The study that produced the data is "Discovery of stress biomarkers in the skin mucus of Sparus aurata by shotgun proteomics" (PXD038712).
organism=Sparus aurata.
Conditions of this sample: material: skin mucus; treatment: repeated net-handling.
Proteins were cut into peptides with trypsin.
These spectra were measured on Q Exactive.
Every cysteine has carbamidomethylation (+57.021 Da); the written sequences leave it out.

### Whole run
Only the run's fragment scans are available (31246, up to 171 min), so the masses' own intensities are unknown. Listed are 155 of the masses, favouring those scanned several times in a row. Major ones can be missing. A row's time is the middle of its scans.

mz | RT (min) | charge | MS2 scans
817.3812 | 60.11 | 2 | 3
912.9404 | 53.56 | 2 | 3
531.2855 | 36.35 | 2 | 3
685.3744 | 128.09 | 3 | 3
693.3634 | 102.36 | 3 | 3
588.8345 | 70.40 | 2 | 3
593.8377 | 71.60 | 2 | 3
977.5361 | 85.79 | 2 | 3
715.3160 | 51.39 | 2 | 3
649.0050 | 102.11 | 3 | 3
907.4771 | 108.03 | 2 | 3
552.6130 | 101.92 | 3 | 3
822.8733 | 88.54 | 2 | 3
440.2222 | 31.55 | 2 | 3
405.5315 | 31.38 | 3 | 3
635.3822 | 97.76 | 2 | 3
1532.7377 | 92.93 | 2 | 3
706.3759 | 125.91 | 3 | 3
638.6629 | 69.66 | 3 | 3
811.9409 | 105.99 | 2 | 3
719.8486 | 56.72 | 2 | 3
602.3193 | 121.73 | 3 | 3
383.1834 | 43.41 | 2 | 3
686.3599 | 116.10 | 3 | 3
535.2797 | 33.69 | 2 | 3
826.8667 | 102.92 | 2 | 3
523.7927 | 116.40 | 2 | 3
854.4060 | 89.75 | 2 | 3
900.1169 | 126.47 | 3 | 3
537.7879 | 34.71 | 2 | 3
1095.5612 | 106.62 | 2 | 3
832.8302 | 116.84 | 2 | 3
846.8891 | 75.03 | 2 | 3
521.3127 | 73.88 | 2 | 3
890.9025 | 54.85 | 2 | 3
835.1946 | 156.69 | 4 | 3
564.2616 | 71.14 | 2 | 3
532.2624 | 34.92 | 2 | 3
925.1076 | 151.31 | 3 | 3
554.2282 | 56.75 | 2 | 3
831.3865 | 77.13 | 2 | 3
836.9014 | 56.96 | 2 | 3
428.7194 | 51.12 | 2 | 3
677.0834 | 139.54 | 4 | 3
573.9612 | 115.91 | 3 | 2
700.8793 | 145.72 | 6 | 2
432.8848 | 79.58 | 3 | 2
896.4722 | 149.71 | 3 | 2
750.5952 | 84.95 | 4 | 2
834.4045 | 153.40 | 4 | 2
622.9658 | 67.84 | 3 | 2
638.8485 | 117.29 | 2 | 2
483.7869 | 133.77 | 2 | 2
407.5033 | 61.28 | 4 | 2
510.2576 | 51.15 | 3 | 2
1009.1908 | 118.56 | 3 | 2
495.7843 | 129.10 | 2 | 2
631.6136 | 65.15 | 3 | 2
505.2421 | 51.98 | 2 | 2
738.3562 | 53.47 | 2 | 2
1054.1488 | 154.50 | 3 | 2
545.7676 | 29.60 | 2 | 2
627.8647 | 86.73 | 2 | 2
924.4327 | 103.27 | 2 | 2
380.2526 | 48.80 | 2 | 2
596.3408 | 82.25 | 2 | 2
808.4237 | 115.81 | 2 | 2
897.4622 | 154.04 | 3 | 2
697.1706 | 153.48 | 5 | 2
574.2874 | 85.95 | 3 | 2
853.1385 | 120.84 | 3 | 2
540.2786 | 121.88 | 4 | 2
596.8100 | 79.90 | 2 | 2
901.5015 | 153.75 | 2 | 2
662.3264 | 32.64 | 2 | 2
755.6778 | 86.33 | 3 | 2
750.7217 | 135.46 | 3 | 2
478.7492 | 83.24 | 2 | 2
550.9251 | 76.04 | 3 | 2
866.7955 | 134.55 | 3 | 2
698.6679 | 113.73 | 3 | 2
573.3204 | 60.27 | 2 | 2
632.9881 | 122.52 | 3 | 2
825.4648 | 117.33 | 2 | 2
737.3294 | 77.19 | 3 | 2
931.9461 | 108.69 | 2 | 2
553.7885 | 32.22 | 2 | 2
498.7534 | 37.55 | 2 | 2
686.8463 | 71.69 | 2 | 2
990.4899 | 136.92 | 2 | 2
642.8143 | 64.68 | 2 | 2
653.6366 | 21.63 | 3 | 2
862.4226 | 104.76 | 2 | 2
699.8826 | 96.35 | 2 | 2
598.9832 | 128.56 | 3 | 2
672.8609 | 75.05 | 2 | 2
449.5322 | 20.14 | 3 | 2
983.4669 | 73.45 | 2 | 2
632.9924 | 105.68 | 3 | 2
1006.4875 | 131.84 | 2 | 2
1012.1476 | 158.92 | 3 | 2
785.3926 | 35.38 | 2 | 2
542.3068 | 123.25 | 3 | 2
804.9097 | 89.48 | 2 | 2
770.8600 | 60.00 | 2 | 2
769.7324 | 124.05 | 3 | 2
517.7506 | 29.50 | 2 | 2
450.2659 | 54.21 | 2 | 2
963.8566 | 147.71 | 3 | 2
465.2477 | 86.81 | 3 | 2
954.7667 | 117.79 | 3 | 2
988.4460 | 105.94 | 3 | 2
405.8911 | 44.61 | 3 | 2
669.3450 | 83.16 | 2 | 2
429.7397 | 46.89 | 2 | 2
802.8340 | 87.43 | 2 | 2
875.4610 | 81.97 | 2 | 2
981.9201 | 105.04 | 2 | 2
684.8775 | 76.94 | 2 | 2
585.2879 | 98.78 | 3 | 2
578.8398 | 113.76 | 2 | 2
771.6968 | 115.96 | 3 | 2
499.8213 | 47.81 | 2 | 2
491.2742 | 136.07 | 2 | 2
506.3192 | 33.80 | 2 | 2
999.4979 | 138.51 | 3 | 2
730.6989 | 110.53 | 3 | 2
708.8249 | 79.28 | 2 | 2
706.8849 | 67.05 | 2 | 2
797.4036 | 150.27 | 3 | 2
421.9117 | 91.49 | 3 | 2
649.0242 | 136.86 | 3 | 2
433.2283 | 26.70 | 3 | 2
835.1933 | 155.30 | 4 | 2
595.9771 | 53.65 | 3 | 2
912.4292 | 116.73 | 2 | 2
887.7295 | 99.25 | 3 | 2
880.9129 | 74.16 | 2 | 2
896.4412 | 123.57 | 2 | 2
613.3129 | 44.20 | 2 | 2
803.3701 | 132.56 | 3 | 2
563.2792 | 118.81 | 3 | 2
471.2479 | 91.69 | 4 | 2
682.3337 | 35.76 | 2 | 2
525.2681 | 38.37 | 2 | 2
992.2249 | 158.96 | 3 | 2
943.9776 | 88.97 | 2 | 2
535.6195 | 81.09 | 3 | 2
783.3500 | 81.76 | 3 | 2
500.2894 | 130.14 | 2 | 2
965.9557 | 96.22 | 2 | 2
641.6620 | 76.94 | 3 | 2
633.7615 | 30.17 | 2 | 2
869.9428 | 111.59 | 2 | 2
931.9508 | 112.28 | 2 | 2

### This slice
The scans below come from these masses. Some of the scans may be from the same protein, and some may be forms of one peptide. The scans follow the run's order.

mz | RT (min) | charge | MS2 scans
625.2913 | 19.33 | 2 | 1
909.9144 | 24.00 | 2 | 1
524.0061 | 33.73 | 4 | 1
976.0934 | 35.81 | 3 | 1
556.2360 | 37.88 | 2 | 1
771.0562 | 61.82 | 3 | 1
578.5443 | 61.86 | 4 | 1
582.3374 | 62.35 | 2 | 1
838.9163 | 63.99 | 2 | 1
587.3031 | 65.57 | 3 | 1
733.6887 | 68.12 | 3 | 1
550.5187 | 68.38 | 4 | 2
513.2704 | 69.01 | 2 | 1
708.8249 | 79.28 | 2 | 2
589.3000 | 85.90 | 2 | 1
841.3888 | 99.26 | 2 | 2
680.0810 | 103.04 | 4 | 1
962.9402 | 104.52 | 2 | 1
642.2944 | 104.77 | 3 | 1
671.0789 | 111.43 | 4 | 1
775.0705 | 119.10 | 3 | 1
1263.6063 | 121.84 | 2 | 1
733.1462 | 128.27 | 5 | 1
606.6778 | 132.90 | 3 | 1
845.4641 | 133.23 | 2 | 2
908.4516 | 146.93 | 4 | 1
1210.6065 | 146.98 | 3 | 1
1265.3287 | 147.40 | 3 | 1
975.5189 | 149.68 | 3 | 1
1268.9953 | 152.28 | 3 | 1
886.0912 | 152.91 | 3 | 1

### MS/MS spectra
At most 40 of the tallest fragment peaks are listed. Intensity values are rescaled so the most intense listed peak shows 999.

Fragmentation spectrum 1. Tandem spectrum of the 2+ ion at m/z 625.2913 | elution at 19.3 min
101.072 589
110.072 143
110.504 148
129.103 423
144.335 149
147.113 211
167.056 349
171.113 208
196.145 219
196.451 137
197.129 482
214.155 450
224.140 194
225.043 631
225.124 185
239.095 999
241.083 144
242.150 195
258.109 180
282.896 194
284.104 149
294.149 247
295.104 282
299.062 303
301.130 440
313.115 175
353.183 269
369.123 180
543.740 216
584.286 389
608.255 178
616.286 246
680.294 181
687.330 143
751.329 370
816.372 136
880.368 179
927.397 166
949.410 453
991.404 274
Candidates:
#1 QLQEAEEQM(+15.99)K: very strong, 99%
From: Si:dkey-29p10.4 (si:dkey-29p10.4, A0A671X430)
Peak labels:
y1 147.113
y2 294.149
y5 680.294
y6 751.329
y7 880.368
b2 242.150
y1-H2O 129.103
y6-CH4SO 687.330
y7-CH4SO 816.372
y8-NH3 991.404
b2-H2O 224.140
b2-NH3 225.124
b3-NH3 353.183
a1 101.072
a2 214.155
precursor-H2O^2 616.286

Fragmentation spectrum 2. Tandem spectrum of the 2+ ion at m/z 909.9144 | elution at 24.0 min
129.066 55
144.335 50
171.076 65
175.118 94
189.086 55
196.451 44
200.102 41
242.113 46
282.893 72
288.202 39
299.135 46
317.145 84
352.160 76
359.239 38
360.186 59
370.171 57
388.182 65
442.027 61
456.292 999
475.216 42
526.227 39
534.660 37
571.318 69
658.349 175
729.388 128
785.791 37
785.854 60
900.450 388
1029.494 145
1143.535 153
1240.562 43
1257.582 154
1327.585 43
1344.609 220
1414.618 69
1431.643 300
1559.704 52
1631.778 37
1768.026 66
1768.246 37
Candidates:
#1 STAGASSNNEGNASDPALR: very strong, 99%
From: Si:dkey-29p10.4 (si:dkey-29p10.4, A0A671X430)
Peak labels:
y1 175.118
y2 288.202
y3 359.239
y4 456.292
y5 571.318
y6 658.349
y7 729.388
y9 900.450
y10 1029.494
y11 1143.535
y12 1257.582
y13 1344.609
y14 1431.643
y16 1559.704
b2 189.086
b4 317.145
b5 388.182
b6 475.216
y12-NH3 1240.562
y13-NH3 1327.585
y14-NH3 1414.618
b2-H2O 171.076
b3-H2O 242.113
b4-H2O 299.135
b5-H2O 370.171
a5 360.186
AG internal 129.066
AGA internal 200.102

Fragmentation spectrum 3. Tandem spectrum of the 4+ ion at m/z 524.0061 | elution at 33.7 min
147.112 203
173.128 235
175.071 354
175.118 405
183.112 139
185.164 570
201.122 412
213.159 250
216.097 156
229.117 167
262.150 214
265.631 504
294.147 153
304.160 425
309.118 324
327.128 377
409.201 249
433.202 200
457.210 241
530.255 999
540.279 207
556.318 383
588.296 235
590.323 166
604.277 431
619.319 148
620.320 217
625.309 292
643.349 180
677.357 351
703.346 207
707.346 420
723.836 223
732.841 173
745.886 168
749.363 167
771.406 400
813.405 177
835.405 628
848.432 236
Candidates:
#1 DSQSANHSSRPLPSVPEER: very strong, 99%
From: non-specific serine/threonine protein kinase (PAK2, A0A671VCP9)
Peak labels:
y1 175.118
y2 304.160
y3 433.202
y4 530.255
y4^2 265.631
y7 813.405
y10^2 590.323
y12^2 677.357
y13^2 745.886
y16^3 588.296
b14^2 732.841
b14-H2O^2 723.836
a2 175.071

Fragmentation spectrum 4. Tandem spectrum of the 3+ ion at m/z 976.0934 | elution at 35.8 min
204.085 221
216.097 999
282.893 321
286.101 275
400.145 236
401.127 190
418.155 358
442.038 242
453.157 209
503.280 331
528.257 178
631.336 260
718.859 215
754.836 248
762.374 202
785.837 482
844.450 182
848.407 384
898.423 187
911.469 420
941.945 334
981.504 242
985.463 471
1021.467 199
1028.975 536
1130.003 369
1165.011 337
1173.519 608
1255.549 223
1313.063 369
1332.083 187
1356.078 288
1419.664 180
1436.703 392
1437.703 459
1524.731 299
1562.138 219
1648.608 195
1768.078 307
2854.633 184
Candidates:
#1 NTSDYSSDSSSTGNSPETQHNVQNLEK: very strong, 99%
From: Rho GTPase activating protein 27 (ARHGAP27, A0A671YAS6)
Peak labels:
y4 503.280
y5 631.336
y7 844.450
y8 981.504
y12 1436.703
y12^2 718.859
y13^2 762.374
y16^2 898.423
y17^2 941.945
y18^2 985.463
y19^2 1028.975
y21^2 1130.003
y22^2 1173.519
y25^2 1356.078
b2 216.097
b4 418.155
y22-NH3^2 1165.011
b3-NH3 286.101
b4-H2O 400.145
b4-NH3 401.127
SDYS internal 453.157
y12 13C 1437.703

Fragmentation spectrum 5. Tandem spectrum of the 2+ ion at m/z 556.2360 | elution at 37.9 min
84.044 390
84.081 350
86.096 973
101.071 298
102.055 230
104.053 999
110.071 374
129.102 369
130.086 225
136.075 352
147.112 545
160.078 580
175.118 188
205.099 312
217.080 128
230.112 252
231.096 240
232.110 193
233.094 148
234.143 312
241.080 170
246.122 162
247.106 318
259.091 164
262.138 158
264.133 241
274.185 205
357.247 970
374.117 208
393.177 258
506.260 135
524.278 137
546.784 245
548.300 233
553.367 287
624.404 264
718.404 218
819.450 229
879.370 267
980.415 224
Candidates:
#1 MTDEEIMDK: very strong, 99%
From: non-specific serine/threonine protein kinase (PAK2, A0A671VCP9)
Peak labels:
y1 147.112
y2 262.138
y3 393.177
y4 506.260
y7 879.370
y8 980.415
b2 233.094
y1-H2O 129.102
y1-NH3 130.086
a2 205.099
DEE internal 374.117
immonium E-H2O 84.044
immonium K-NH3 84.081
immonium L/I 86.096
immonium E 102.055
immonium M 104.053

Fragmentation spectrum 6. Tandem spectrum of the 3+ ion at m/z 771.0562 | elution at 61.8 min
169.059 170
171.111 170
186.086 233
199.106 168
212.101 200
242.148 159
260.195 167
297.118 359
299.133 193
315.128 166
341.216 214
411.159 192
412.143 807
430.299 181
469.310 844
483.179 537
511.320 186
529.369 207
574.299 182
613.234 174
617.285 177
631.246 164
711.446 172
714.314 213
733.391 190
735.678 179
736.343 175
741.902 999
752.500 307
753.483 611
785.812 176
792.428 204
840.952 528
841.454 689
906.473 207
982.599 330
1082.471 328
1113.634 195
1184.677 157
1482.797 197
Candidates:
#1 QGQDAMPTPNSAMSALNKPPKK: strong, 90%
From: Microtubule-associated protein RP/EB family member 1 (MAPRE1, A0A671Z0T7)
Peak labels:
y4 469.310
y6 711.446
y9 982.599
y10 1113.634
y11 1184.677
y14 1482.797
y14^2 741.902
y15^2 792.428
y16^2 840.952
y17^2 906.473
b2 186.086
b6 631.246
y14-NH3^2 733.391
b2-NH3 169.059
b3-NH3 297.118
b4-H2O 411.159
b4-NH3 412.143
b5-NH3 483.179
b6-H2O 613.234
PT-CO internal 171.111
PT internal 199.106
PN internal 212.101
PNS internal 299.133
QDA internal 315.128
y16^2 13C 841.454

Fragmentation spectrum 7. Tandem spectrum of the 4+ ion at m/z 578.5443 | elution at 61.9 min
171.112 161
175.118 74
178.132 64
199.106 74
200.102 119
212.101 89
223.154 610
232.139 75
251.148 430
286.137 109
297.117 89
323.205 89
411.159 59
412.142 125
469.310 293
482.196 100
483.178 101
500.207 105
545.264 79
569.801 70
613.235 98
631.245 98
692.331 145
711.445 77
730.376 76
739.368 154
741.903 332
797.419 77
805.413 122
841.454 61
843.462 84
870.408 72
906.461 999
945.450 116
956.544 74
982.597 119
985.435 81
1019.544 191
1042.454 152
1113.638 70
Same neutral mass as scan 6, at another charge and at about the same time. Shared peaks include that scan's b6, y4, y6, y9, y10 and y14^2.
Candidates:
#1 QGQDAMPTPNSAMSALNKPPKK: strong, 90%
From: Microtubule-associated protein RP/EB family member 1 (MAPRE1, A0A671Z0T7)
Peak labels:
y4 469.310
y6 711.445
y9 982.597
y10 1113.638
y14^2 741.903
b5 500.207
b6 631.245
b3-NH3 297.117
b4-H2O 411.159
b4-NH3 412.142
b5-H2O 482.196
b5-NH3 483.178
b6-H2O 613.235
PT-CO internal 171.112
PT internal 199.106
PN internal 212.101
KPP internal 323.205

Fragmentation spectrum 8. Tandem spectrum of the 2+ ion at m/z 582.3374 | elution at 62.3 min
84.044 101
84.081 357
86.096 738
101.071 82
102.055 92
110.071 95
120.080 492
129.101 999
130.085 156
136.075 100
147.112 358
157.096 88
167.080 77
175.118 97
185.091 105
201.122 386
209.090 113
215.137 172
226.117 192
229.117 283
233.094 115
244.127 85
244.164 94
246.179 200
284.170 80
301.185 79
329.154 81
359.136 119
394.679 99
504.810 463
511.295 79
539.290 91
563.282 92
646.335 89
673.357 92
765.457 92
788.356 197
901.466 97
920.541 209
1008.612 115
Candidates:
#1 DKGEYILVVK: strong, 90%
From: Filamin A (flna, A0A671TL89)
Peak labels:
y1 147.112
y2 246.179
y8 920.541
b2 244.127
y1-H2O 129.101
y1-NH3 130.085
b2-H2O 226.117
b8-NH3 901.466
immonium E-H2O 84.044
immonium K-NH3 84.081
immonium L/I 86.096
immonium E 102.055
immonium Y 136.075

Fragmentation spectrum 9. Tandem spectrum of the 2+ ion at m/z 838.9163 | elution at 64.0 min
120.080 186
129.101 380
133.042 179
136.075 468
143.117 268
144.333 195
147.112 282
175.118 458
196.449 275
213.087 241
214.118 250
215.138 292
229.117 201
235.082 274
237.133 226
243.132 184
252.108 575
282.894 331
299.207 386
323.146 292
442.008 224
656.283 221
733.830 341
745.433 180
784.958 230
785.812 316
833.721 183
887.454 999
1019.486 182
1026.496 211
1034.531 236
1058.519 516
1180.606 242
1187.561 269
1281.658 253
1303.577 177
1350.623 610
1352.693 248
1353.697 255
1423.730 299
Candidates:
#1 VGGIYEGNPSLTQEGR: strong, 90%
From: Rho guanine nucleotide exchange factor 10 like (ARHGEF10L, A0A671WU28)
Peak labels:
y1 175.118
y8 887.454
y10 1058.519
y11 1187.561
y12 1350.623
b3 214.118
a2 129.101
immonium Y 136.075

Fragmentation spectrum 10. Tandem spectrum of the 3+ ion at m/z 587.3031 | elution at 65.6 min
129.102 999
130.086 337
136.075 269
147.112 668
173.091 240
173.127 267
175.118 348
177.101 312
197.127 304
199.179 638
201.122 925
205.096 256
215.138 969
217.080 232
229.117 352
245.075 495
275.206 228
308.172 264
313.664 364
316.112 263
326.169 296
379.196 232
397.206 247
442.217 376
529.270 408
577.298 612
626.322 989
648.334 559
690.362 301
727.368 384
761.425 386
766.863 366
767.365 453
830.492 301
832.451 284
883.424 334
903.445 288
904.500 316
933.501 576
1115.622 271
Candidates:
#1 VEDEATGEVDDIIVKK: strong, 90%
From: Transcriptional repressor CTCF (CTCF, A0A671YNQ7)
Peak labels:
y1 147.112
y2 275.206
y7 830.492
y10 1115.622
b2 229.117
y1-H2O 129.102
y1-NH3 130.086
a2 201.122

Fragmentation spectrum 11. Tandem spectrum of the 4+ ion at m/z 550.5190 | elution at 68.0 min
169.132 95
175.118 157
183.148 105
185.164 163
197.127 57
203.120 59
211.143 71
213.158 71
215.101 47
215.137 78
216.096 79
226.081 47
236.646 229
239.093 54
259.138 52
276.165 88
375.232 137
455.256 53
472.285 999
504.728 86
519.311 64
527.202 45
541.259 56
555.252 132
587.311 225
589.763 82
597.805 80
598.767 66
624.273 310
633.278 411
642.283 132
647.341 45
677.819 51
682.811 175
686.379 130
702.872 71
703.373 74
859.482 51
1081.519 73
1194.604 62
Candidates:
#1 LVSSHSMHETSSVMVDPVTR: very strong, 99%
From: Filamin A (flna, A0A671TL89)
Peak labels:
y1 175.118
y2 276.165
y3 375.232
y4 472.285
y4^2 236.646
y5 587.311
y6 686.379
b2 213.158
b9^2 504.728
b10^2 555.252
b11^2 598.767
b12^2 642.283
y2-NH3 259.138
y4-NH3 455.256
b11-H2O^2 589.763
b12-H2O^2 633.278
b13-H2O^2 682.811
a2 185.164
PV-CO internal 169.132
PV internal 197.127
VD internal 215.101

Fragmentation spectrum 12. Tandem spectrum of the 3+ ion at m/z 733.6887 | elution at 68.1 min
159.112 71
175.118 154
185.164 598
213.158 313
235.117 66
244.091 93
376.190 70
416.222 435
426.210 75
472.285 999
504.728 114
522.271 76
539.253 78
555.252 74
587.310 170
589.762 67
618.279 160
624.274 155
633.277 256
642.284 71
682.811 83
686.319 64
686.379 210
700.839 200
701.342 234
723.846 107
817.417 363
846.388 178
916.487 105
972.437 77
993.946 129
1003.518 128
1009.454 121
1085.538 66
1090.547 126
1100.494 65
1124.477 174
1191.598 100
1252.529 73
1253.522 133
Same neutral mass as scan 11, at another charge and at about the same time. Shared peaks include that scan's b2, b9^2, b10^2, b12^2, y1, y4, y5 and y6.
Candidates:
#1 LVSSHSMHETSSVMVDPVTR: very strong, 99%
From: Filamin A (flna, A0A671TL89)
Peak labels:
y1 175.118
y4 472.285
y5 587.310
y6 686.379
y7 817.417
y8 916.487
y9 1003.518
y10 1090.547
y11 1191.598
y18^2 993.946
b2 213.158
b9^2 504.728
b10^2 555.252
b12^2 642.284
b11-H2O^2 589.762
b12-H2O^2 633.277
b13-H2O^2 682.811
a2 185.164

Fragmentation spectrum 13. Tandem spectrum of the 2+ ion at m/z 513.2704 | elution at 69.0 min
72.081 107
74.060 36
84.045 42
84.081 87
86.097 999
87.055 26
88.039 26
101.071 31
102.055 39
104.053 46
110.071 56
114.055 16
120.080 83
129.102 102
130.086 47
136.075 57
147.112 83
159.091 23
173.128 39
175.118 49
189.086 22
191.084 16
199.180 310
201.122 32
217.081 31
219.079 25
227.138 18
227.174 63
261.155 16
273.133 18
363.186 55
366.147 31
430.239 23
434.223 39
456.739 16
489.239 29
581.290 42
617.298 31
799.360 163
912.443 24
Candidates:
#1 IISMFASEK: very strong, 99%
From: non-specific serine/threonine protein kinase (PAK2, A0A671VCP9)
Peak labels:
y1 147.112
y3 363.186
y4 434.223
y5 581.290
y7 799.360
y8 912.443
b2 227.174
y1-H2O 129.102
y1-NH3 130.086
a2 199.180
IS-CO internal 173.128
SE-CO internal 189.086
SM-CO internal 191.084
IS internal 201.122
SE internal 217.081
SM internal 219.079
SMF internal 366.147
immonium E-H2O 84.045
immonium K-NH3 84.081
immonium L/I 86.097
immonium E 102.055
immonium M 104.053
immonium F 120.080

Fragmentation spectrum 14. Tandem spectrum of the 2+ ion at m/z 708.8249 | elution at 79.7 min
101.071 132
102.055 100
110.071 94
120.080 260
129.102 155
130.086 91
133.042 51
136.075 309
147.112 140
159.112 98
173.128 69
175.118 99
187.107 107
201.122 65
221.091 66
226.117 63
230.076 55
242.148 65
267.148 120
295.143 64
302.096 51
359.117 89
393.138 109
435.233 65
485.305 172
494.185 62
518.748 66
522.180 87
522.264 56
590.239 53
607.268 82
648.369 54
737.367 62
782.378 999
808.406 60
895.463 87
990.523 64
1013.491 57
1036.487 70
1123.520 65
Candidates:
#1 YGGDEIPYSPYR: very strong, 99%
From: Filamin A (flna, A0A671TL89)
Peak labels:
y1 175.118
y3 435.233
y4 522.264
y6 782.378
y7 895.463
b2 221.091
b4 393.138
b5 522.180
a5 494.185
GGD internal 230.076
GDE internal 302.096
GGDE internal 359.117
immonium E 102.055
immonium Y 136.075

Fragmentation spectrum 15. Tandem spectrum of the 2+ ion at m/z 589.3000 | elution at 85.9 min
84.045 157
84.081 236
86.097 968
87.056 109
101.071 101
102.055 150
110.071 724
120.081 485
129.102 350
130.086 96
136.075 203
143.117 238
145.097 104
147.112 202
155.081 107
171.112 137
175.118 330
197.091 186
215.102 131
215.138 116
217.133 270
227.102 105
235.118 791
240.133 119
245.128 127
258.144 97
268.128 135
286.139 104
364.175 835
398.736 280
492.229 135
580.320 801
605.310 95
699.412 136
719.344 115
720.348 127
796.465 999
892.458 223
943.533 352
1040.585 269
Candidates:
#1 (+42.01)-ATASSLLSEEK: very strong, 99%
From: Probable E3 ubiquitin-protein ligase TRIML1 (LOC115595498, A0A671Z263)
Peak labels:
y1 147.112
y4 492.229
y5 605.310
y8 892.458
b2 215.102
b3 286.139
y1-H2O 129.102
y1-NH3 130.086
b2-H2O 197.091
b3-H2O 268.128
a3 258.144
immonium E-H2O 84.045
immonium K-NH3 84.081
immonium L/I 86.097
immonium E 102.055
Probable co-eluting peptide: HPFPGPGLSIR [z=2] - y1 175.118, b2 235.118, y7 699.412, y8 796.465, y9 943.533, y10 1040.585

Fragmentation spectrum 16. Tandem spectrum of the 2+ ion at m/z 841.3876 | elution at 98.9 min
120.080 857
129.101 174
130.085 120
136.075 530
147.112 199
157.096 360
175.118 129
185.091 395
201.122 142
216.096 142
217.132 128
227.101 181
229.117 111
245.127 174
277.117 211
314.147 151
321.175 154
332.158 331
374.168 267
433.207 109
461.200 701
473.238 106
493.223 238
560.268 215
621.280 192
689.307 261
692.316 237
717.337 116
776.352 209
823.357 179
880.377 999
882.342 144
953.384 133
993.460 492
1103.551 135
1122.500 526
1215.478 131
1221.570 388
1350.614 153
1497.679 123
Candidates:
#1 SPFEVEIGMAQGDSSK: very strong, 99%
From: Filamin A (flna, A0A671TL89)
Peak labels:
y1 147.112
y3 321.175
y5 493.223
y6 621.280
y7 692.316
y8 823.357
y9 880.377
y10 993.460
y11 1122.500
y12 1221.570
y13 1350.614
y14 1497.679
b2 185.091
b3 332.158
b4 461.200
b5 560.268
b6 689.307
y1-H2O 129.101
y1-NH3 130.085
b3-H2O 314.147
a2 157.096
a4 433.207
EV-CO internal 201.122
PF-CO internal 217.132
EV internal 229.117
PF internal 245.127
FE internal 277.117
PFE internal 374.168
PFEV internal 473.238
immonium F 120.080

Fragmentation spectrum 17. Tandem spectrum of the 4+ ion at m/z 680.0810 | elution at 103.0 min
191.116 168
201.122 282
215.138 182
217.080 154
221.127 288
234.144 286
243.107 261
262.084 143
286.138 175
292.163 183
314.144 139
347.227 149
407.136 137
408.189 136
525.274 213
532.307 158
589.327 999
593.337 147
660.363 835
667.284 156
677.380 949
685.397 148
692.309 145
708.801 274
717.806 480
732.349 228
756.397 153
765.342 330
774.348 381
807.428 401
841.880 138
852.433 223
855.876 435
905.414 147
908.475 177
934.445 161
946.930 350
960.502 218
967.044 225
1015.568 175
Candidates:
#1 CTYKPTMEGQHTIYVTFAGGQISK: very strong, 99%
From: Filamin A (flna, A0A671TL89)
Peak labels:
y2 234.144
y3 347.227
y5 532.307
y6 589.327
y7 660.363
y8 807.428
y9 908.475
b2 262.084
b11^2 667.284
b12^2 717.806
b13^2 774.348
b14^2 855.876
b15^2 905.414
b3-H2O 407.136
b12-H2O^2 708.801
b13-H2O^2 765.342
b16-H2O^2 946.930
VT internal 201.122
TI internal 215.138
GGQ internal 243.107
YK internal 292.163
AGGQ internal 314.144

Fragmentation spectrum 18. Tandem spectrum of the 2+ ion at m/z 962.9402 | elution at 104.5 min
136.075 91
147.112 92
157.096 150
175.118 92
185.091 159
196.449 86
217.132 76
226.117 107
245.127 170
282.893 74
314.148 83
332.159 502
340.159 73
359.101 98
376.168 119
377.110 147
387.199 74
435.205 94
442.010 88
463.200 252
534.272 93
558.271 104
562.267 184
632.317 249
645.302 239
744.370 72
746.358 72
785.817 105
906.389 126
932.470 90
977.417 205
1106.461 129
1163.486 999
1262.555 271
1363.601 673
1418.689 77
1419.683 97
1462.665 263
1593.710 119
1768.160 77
Candidates:
#1 SPFMVTVGEACNPSLCR: very strong, 99%
From: Filamin A (flna, A0A671TL89)
Peak labels:
y1 175.118
y5 632.317
y6 746.358
y7 906.389
y8 977.417
y9 1106.461
y10 1163.486
y11 1262.555
y12 1363.601
y13 1462.665
y14 1593.710
b2 185.091
b3 332.159
b4 463.200
b5 562.267
b3-H2O 314.148
b6-H2O 645.302
b7-H2O 744.370
a2 157.096
a4 435.205
a5 534.272
PF-CO internal 217.132
PF internal 245.127
PFM internal 376.168

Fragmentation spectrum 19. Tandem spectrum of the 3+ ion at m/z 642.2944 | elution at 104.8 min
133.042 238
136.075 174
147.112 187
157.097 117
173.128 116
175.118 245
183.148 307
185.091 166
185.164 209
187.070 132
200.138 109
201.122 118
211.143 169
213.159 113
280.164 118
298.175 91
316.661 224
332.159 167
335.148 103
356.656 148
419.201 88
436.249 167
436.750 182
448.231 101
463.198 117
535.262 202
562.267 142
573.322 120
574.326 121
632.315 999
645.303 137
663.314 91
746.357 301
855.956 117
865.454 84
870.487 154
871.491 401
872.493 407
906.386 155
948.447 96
The same neutral mass as scan 18, at another charge and at about the same time. The peaks in common include that scan's b2, b3, b4, b5, y1, y5, y6 and y7.
Candidates:
#1 SPFMVTVGEACNPSLCR: very strong, 99%
From: Filamin A (flna, A0A671TL89)
Peak labels:
y1 175.118
y2 335.148
y3 448.231
y4 535.262
y5 632.315
y5^2 316.661
y6 746.357
y7 906.386
b2 185.091
b3 332.159
b4 463.198
b5 562.267
b6 663.314
b9 948.447
b6-H2O 645.303
a2 157.097
VT-CO internal 173.128
GE internal 187.070
VT internal 201.122
PSL-H2O internal 280.164
PSL internal 298.175
immonium C(cam) 133.042

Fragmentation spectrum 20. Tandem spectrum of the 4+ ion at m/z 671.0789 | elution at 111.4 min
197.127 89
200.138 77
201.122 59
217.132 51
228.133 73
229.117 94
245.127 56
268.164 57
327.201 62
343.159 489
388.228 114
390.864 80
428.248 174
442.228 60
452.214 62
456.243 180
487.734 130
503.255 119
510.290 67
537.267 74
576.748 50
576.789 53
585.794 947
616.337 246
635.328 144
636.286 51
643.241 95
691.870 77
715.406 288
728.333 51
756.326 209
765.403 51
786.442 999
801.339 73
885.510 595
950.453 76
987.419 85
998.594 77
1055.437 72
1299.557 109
Candidates:
#1 FNDEHIPDSPFIVPVASPSDDARR: strong, 90%
From: Filamin A (flna, A0A671TL89)
Peak labels:
y8^2 452.214
y9^2 487.734
y10^2 537.267
y11^2 585.794
y11^3 390.864
y12^2 635.328
y13^2 691.870
y14^2 765.403
b5 643.241
b6 756.326
b9 1055.437
b10^2 576.748
b11 1299.557
y11-H2O^2 576.789
a6 728.333
PVA internal 268.164
Probable co-eluting peptide: LDNLVAVIDVNR [z=2] - b2 229.117, b3 343.159, y3 388.228, b4 456.243, y4 503.255, y5 616.337, y6 715.406, y7 786.442, y8 885.510, y9 998.594

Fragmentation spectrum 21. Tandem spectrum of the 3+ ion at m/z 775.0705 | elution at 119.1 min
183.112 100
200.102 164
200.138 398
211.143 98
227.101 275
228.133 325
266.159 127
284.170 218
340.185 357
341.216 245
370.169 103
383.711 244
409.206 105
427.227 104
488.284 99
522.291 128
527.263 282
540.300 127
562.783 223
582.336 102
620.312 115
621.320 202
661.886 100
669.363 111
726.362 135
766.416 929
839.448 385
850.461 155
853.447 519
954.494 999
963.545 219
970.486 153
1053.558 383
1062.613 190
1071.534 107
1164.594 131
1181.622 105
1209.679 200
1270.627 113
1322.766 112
Candidates:
#1 IPEISIADMTAQVTSPSGQIHK: very strong, 98%
From: Filamin A (flna, A0A671TL89)
Peak labels:
y2 284.170
y5 582.336
y6 669.363
y7 766.416
y7^2 383.711
y8 853.447
y8^2 427.227
y9 954.494
y10 1053.558
y11 1181.622
b2 211.143
b3 340.185
b5 540.300
b8 839.448
b9 970.486
b10 1071.534
b12 1270.627
y2-H2O 266.159
y11-NH3 1164.594
b5-H2O 522.291
AQ internal 200.102
QV-CO internal 200.138
PE internal 227.101
QV internal 228.133
PSGQ internal 370.169
PSGQIH internal 620.312

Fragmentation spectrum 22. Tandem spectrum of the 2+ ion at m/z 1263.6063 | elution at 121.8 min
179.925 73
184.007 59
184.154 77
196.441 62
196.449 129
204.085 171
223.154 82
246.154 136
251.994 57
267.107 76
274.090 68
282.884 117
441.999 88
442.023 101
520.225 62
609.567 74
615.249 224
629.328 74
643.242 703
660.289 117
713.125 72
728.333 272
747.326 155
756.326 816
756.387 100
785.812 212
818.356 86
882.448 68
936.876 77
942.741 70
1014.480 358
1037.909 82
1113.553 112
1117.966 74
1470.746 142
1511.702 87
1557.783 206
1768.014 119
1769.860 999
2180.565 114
Candidates:
#1 FNDEHIPDSPFIVPVASPSDDAR via the M+1 peak: strong, 90%
From: Filamin A (flna, A0A671TL89)
Peak labels:
y2 246.154
y6 660.289
y7 747.326
y8 818.356
y10 1014.480
y11 1113.553
y14 1470.746
y15 1557.783
y17 1769.860
b5 643.242
b6 756.326
b13 1511.702
a5 615.249
a6 728.333
EH internal 267.107

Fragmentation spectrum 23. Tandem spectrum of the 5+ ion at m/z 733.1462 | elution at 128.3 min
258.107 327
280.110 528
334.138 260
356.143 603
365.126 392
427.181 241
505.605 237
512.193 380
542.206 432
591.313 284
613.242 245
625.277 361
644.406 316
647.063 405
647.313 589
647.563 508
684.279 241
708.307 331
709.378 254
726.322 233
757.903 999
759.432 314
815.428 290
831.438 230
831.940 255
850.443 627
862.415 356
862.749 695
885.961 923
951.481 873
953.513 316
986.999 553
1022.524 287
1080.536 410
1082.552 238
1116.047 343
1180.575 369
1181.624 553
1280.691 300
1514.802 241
Candidates:
#1 CFGFITYSTPEEADAAMAANPHVVEGHDVELKR: very strong, 99%
From: RRM domain-containing protein (A0A671Y6Y4)
Peak labels:
y5 644.406
y6 759.432
y8 953.513
y9 1082.552
y10 1181.624
y10^2 591.313
y11 1280.691
y12^2 709.378
y13 1514.802
y13^2 757.903
y13^3 505.605
y15^2 850.443
y16^2 885.961
y17^2 951.481
y18^2 986.999
y19^2 1022.524
y24^3 862.415
b3 365.126
b4 512.193
b5 625.277
b6 726.322
b6-H2O 708.307
a2 280.110
ADA internal 258.107
PEE internal 356.143
PEEA internal 427.181
PEEAD internal 542.206
PEEADA internal 613.242
y24^3 13C 862.749

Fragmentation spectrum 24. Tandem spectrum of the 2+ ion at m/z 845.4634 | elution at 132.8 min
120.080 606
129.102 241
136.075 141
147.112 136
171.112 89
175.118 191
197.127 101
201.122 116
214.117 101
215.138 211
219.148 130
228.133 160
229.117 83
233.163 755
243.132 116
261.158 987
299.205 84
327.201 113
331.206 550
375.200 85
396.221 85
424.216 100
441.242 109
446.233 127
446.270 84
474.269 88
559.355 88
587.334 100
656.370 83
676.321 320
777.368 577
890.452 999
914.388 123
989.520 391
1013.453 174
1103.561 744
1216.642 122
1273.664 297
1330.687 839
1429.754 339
Candidates:
#1 LFVGGLNVLTTEDGVR: very strong, 99%
From: RRM domain-containing protein (A0A671Y6Y4)
Peak labels:
y1 175.118
y3 331.206
y4 446.233
y6 676.321
y7 777.368
y8 890.452
y9 989.520
y10 1103.561
y11 1216.642
y12 1273.664
y13 1330.687
y14 1429.754
b2 261.158
b5 474.269
a2 233.163
a5 446.270
GL internal 171.112
LT-H2O internal 197.127
NV internal 214.117
LT internal 215.138
LN internal 228.133
LNV internal 327.201
immonium F 120.080

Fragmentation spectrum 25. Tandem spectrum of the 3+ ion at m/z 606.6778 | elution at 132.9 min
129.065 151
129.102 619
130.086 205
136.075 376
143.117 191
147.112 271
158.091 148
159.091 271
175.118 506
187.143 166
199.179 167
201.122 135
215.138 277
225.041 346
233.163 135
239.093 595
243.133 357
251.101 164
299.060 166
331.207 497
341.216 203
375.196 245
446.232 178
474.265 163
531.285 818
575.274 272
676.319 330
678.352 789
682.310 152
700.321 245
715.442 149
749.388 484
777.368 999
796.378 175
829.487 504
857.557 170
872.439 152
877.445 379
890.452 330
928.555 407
Compared with scan 24, the neutral mass is about 128.10 Da heavier. Recurring here: that scan's y1, y3, y4, y6, y7 and y8.
Candidates:
#1 KLFVGGLNVLTTEDGVR: very strong, 99%
From: RRM domain-containing protein (A0A671Y6Y4)
Peak labels:
y1 175.118
y3 331.207
y4 446.232
y5 575.274
y6 676.319
y7 777.368
y8 890.452
b7 715.442
b8 829.487
b9 928.555
y1-NH3 158.091
y8-H2O 872.439

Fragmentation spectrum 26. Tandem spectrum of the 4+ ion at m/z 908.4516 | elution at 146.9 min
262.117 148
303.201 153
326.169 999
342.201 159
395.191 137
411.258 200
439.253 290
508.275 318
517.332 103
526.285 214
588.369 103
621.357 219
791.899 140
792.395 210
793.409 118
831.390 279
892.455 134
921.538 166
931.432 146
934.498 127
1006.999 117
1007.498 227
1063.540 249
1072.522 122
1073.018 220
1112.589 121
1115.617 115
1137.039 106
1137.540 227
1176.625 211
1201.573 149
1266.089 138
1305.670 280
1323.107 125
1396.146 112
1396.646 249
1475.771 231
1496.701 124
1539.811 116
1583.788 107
Candidates:
#1 TVPDLLSIFNEQEMTETVHDTN(+0.98)GHGYLATLVGK: strong, 90%
From: Spermine synthase (SMS, A0A671TST9)
Peak labels:
y3 303.201
y5 517.332
y6 588.369
y9 921.538
y11 1115.617
y15 1583.788
y15^2 792.395
y17^2 892.455
y19^2 1007.498
y20^2 1073.018
y21^2 1137.540
y22^2 1201.573
y23^2 1266.089
y24^2 1323.107
y25^2 1396.646
y25^3 931.432
y27^2 1496.701
b5 526.285
b4-H2O 395.191
b5-H2O 508.275
b6-H2O 621.357
FN internal 262.117
PDL internal 326.169
DLL internal 342.201
PDLL internal 439.253

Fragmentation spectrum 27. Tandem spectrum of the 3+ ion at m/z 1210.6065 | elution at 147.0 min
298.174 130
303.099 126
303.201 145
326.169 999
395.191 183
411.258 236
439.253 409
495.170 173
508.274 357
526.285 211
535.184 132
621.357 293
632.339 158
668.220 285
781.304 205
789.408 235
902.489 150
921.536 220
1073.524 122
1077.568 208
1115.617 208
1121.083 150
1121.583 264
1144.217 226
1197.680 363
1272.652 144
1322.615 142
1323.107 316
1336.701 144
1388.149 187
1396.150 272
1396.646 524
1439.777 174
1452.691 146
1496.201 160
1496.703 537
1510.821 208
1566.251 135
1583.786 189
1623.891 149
Against scan 26, this peptide measures about 0.98 Da lighter. The peaks in common include scan 26's b5, y3, y9 and y11. Moved by the same mass, divided by the ion's charge: scan 26's y24^2 to 1322.615, y25^2 to 1396.150, y27^2 to 1496.201.
Candidates:
#1 TVPDLLSIFNEQEMTETVHDTNGHGYLATLVGK: strong, 90%
From: Spermine synthase (SMS, A0A671TST9)
Peak labels:
y3 303.201
y9 921.536
y11 1115.617
y24^2 1322.615
y25^2 1396.150
y26^2 1452.691
y27^2 1496.201
b3 298.174
b5 526.285
b4-H2O 395.191
b5-H2O 508.274
b6-H2O 621.357
PDL internal 326.169
PDLL internal 439.253
y24^2 13C 1323.107
y25^2 13C 1396.646
y27^2 13C 1496.703

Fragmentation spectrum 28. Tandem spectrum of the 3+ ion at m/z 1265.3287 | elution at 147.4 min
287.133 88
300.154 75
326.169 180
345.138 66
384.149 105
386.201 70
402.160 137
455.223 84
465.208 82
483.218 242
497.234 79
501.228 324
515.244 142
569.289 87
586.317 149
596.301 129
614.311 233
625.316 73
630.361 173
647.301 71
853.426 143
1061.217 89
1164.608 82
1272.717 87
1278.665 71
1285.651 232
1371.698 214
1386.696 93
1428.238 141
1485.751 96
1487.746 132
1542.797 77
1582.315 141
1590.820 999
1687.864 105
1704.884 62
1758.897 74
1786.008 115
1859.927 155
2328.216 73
Candidates:
#1 VGSAADIPLDIGELDLNQLTASLTTPSGREEPCLLK: strong, 90%
From: Filamin A (flna, A0A671TL89)
Peak labels:
y5 630.361
y11 1285.651
y12 1386.696
y13 1487.746
y15 1687.864
y16 1758.897
y21 2328.216
y21^2 1164.608
y23^2 1278.665
y25^2 1371.698
y26^2 1428.238
y27^2 1485.751
y29^2 1590.820
y31^2 1704.884
b5 386.201
b6 501.228
b7 614.311
y29-NH3^2 1582.315
b6-H2O 483.218
b7-H2O 596.301
a7 586.317
GSAA internal 287.133
ADI internal 300.154
DIP internal 326.169
SAAD internal 345.138
PLDIGE internal 625.316

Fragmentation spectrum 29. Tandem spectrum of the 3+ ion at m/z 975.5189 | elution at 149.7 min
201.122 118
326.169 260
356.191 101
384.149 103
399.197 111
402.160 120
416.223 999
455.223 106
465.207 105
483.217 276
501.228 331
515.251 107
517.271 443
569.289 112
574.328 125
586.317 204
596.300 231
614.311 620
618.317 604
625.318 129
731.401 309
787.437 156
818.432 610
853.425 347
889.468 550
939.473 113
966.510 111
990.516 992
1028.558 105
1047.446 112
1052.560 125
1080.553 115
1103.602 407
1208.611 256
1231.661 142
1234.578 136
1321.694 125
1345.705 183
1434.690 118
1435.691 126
Compared with scan 28, this peptide measures about 869.43 Da lighter. Shared peaks include scan 28's b6 and b7. Shifted by that mass: that scan's y11 to 416.223 (y4 here), y12 to 517.271 (y5 here), y13 to 618.317 (y6 here), y15 to 818.432 (y8 here), y16 to 889.468 (y9 here).
Candidates:
#1 VGSAADIPLDIGELDLNQLTASLTTPSGR: strong, 90%
From: Filamin A (flna, A0A671TL89)
Peak labels:
y4 416.223
y5 517.271
y6 618.317
y7 731.401
y8 818.432
y9 889.468
y10 990.516
y11 1103.602
y12 1231.661
y13 1345.705
b6 501.228
b7 614.311
b10 939.473
b11 1052.560
y4-NH3 399.197
b6-H2O 483.217
b7-H2O 596.300
a7 586.317
SL internal 201.122
DIP internal 326.169
LNQ internal 356.191
PLDIGE internal 625.318

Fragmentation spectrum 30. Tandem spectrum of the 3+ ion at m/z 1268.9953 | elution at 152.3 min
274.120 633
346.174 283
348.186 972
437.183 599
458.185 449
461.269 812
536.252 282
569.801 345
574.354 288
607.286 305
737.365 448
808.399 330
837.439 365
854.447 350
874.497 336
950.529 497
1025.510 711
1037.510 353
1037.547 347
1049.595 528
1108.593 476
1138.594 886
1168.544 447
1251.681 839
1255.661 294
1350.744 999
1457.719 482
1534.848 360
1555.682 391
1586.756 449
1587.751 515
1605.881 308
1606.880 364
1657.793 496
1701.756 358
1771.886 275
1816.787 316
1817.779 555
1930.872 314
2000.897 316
Candidates:
#1 ILHSQQFGNILVLNDDINLAESDFAYTQAIIGSGK: strong, 90%
From: Spermine synthase (SMS, A0A671TST9)
Peak labels:
y4 348.186
y5 461.269
y6 574.354
y9 874.497
y10 1037.547
y11 1108.593
y12 1255.661
y14 1457.719
y15 1586.756
y16 1657.793
b7 854.447
b9 1025.510
b10 1138.594
b10^2 569.801
b11 1251.681
b12 1350.744
LNDD internal 458.185
y15 13C 1587.751

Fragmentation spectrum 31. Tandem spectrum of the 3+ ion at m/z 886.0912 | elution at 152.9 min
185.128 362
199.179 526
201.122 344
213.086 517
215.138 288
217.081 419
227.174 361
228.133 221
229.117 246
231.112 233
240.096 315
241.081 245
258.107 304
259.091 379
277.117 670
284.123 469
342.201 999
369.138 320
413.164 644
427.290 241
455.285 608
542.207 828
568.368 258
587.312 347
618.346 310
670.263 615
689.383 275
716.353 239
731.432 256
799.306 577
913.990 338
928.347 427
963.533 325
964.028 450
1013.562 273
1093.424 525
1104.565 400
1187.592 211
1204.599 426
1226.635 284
Candidates:
#1 IIDILYATDEGFVIPDAEEQEEF: strong, 90%
From: Microtubule-associated protein RP/EB family member 1 (MAPRE1, A0A671Z0T7)
Peak labels:
y9 1093.424
b2 227.174
b3 342.201
b4 455.285
b5 568.368
b6 731.432
b11 1204.599
y2-H2O 277.117
a2 199.179
a4 427.290
PDA internal 284.123
PDAE internal 413.164
PDAEE internal 542.207
PDAEEQ internal 670.263

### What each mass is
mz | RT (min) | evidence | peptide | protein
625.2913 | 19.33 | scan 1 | QLQEAEEQM(+15.99)K | si:dkey-29p10.4
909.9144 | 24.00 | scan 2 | STAGASSNNEGNASDPALR | si:dkey-29p10.4
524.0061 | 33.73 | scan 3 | DSQSANHSSRPLPSVPEER | PAK2
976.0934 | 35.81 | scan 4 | NTSDYSSDSSSTGNSPETQHNVQNLEK | ARHGAP27
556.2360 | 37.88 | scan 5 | MTDEEIMDK | PAK2
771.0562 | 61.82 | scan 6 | QGQDAMPTPNSAMSALNKPPKK | MAPRE1
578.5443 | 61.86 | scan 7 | QGQDAMPTPNSAMSALNKPPKK | MAPRE1
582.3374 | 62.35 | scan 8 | DKGEYILVVK | flna
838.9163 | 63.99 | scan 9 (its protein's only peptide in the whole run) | VGGIYEGNPSLTQEGR | ARHGEF10L (rests on one peptide)
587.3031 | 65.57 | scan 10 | VEDEATGEVDDIIVKK | CTCF
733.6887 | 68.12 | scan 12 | LVSSHSMHETSSVMVDPVTR | flna
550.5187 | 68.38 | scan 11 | LVSSHSMHETSSVMVDPVTR | flna
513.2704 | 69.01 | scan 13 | IISMFASEK | PAK2
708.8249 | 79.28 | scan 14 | YGGDEIPYSPYR | flna
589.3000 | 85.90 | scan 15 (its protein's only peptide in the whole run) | (+42.01)-ATASSLLSEEK | Probable E3 ubiquitin-protein ligase TRIML1 (A0A671Z263) (rests on one peptide)
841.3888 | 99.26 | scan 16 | SPFEVEIGMAQGDSSK | flna
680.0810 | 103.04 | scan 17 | CTYKPTMEGQHTIYVTFAGGQISK | flna
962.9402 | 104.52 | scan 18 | SPFMVTVGEACNPSLCR | flna
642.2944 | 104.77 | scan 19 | SPFMVTVGEACNPSLCR | flna
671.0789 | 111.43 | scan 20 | FNDEHIPDSPFIVPVASPSDDARR | flna
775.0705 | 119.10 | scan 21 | IPEISIADMTAQVTSPSGQIHK | flna
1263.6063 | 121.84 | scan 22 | FNDEHIPDSPFIVPVASPSDDAR via the M+1 peak | flna
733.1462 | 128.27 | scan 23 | CFGFITYSTPEEADAAMAANPHVVEGHDVELKR | RRM domain-containing protein (A0A671Y6Y4)
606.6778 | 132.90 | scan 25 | KLFVGGLNVLTTEDGVR | RRM domain-containing protein (A0A671Y6Y4)
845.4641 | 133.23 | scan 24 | LFVGGLNVLTTEDGVR | RRM domain-containing protein (A0A671Y6Y4)
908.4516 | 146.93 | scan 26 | TVPDLLSIFNEQEMTETVHDTN(+0.98)GHGYLATLVGK | SMS
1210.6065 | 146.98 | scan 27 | TVPDLLSIFNEQEMTETVHDTNGHGYLATLVGK | SMS
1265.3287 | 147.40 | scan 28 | VGSAADIPLDIGELDLNQLTASLTTPSGREEPCLLK | flna
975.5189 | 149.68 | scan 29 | VGSAADIPLDIGELDLNQLTASLTTPSGR | flna
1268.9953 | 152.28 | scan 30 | ILHSQQFGNILVLNDDINLAESDFAYTQAIIGSGK | SMS
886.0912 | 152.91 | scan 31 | IIDILYATDEGFVIPDAEEQEEF | MAPRE1

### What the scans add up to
- Scans 1 and 2: 2 peptides of Si:dkey-29p10.4 (si:dkey-29p10.4, A0A671X430). These scans cover residues 81-99 and 409-418 of its 755 residues.
- Scans 3, 5 and 13: 3 peptides of non-specific serine/threonine protein kinase (PAK2, A0A671VCP9). These scans cover residues 27-45, 51-59 and 231-239 of its 528 residues.
- Scans 6, 7 and 31: 2 peptides of Microtubule-associated protein RP/EB family member 1 (MAPRE1, A0A671Z0T7). These scans cover residues 131-152 and 236-258 of its 258 residues.
- Scans 8, 11, 12, 14, 16, 17, 18, 19, 20, 21, 22, 28 and 29: 11 peptides of Filamin A (flna, A0A671TL89). These scans cover residues 368-383, 444-484, 1554-1565, 1882-1917, 2083-2104, 2228-2251, 2438-2457 and 2537-2546 of its 2561 residues.
- Scans 23, 24 and 25: 3 peptides of RRM domain-containing protein (A0A671Y6Y4). These scans cover residues 7-23 and 48-80 of its 244 residues.
- Scans 26, 27 and 30: 2 peptides of Spermine synthase (SMS, A0A671TST9). These scans cover residues 21-53 and 149-183 of its 360 residues.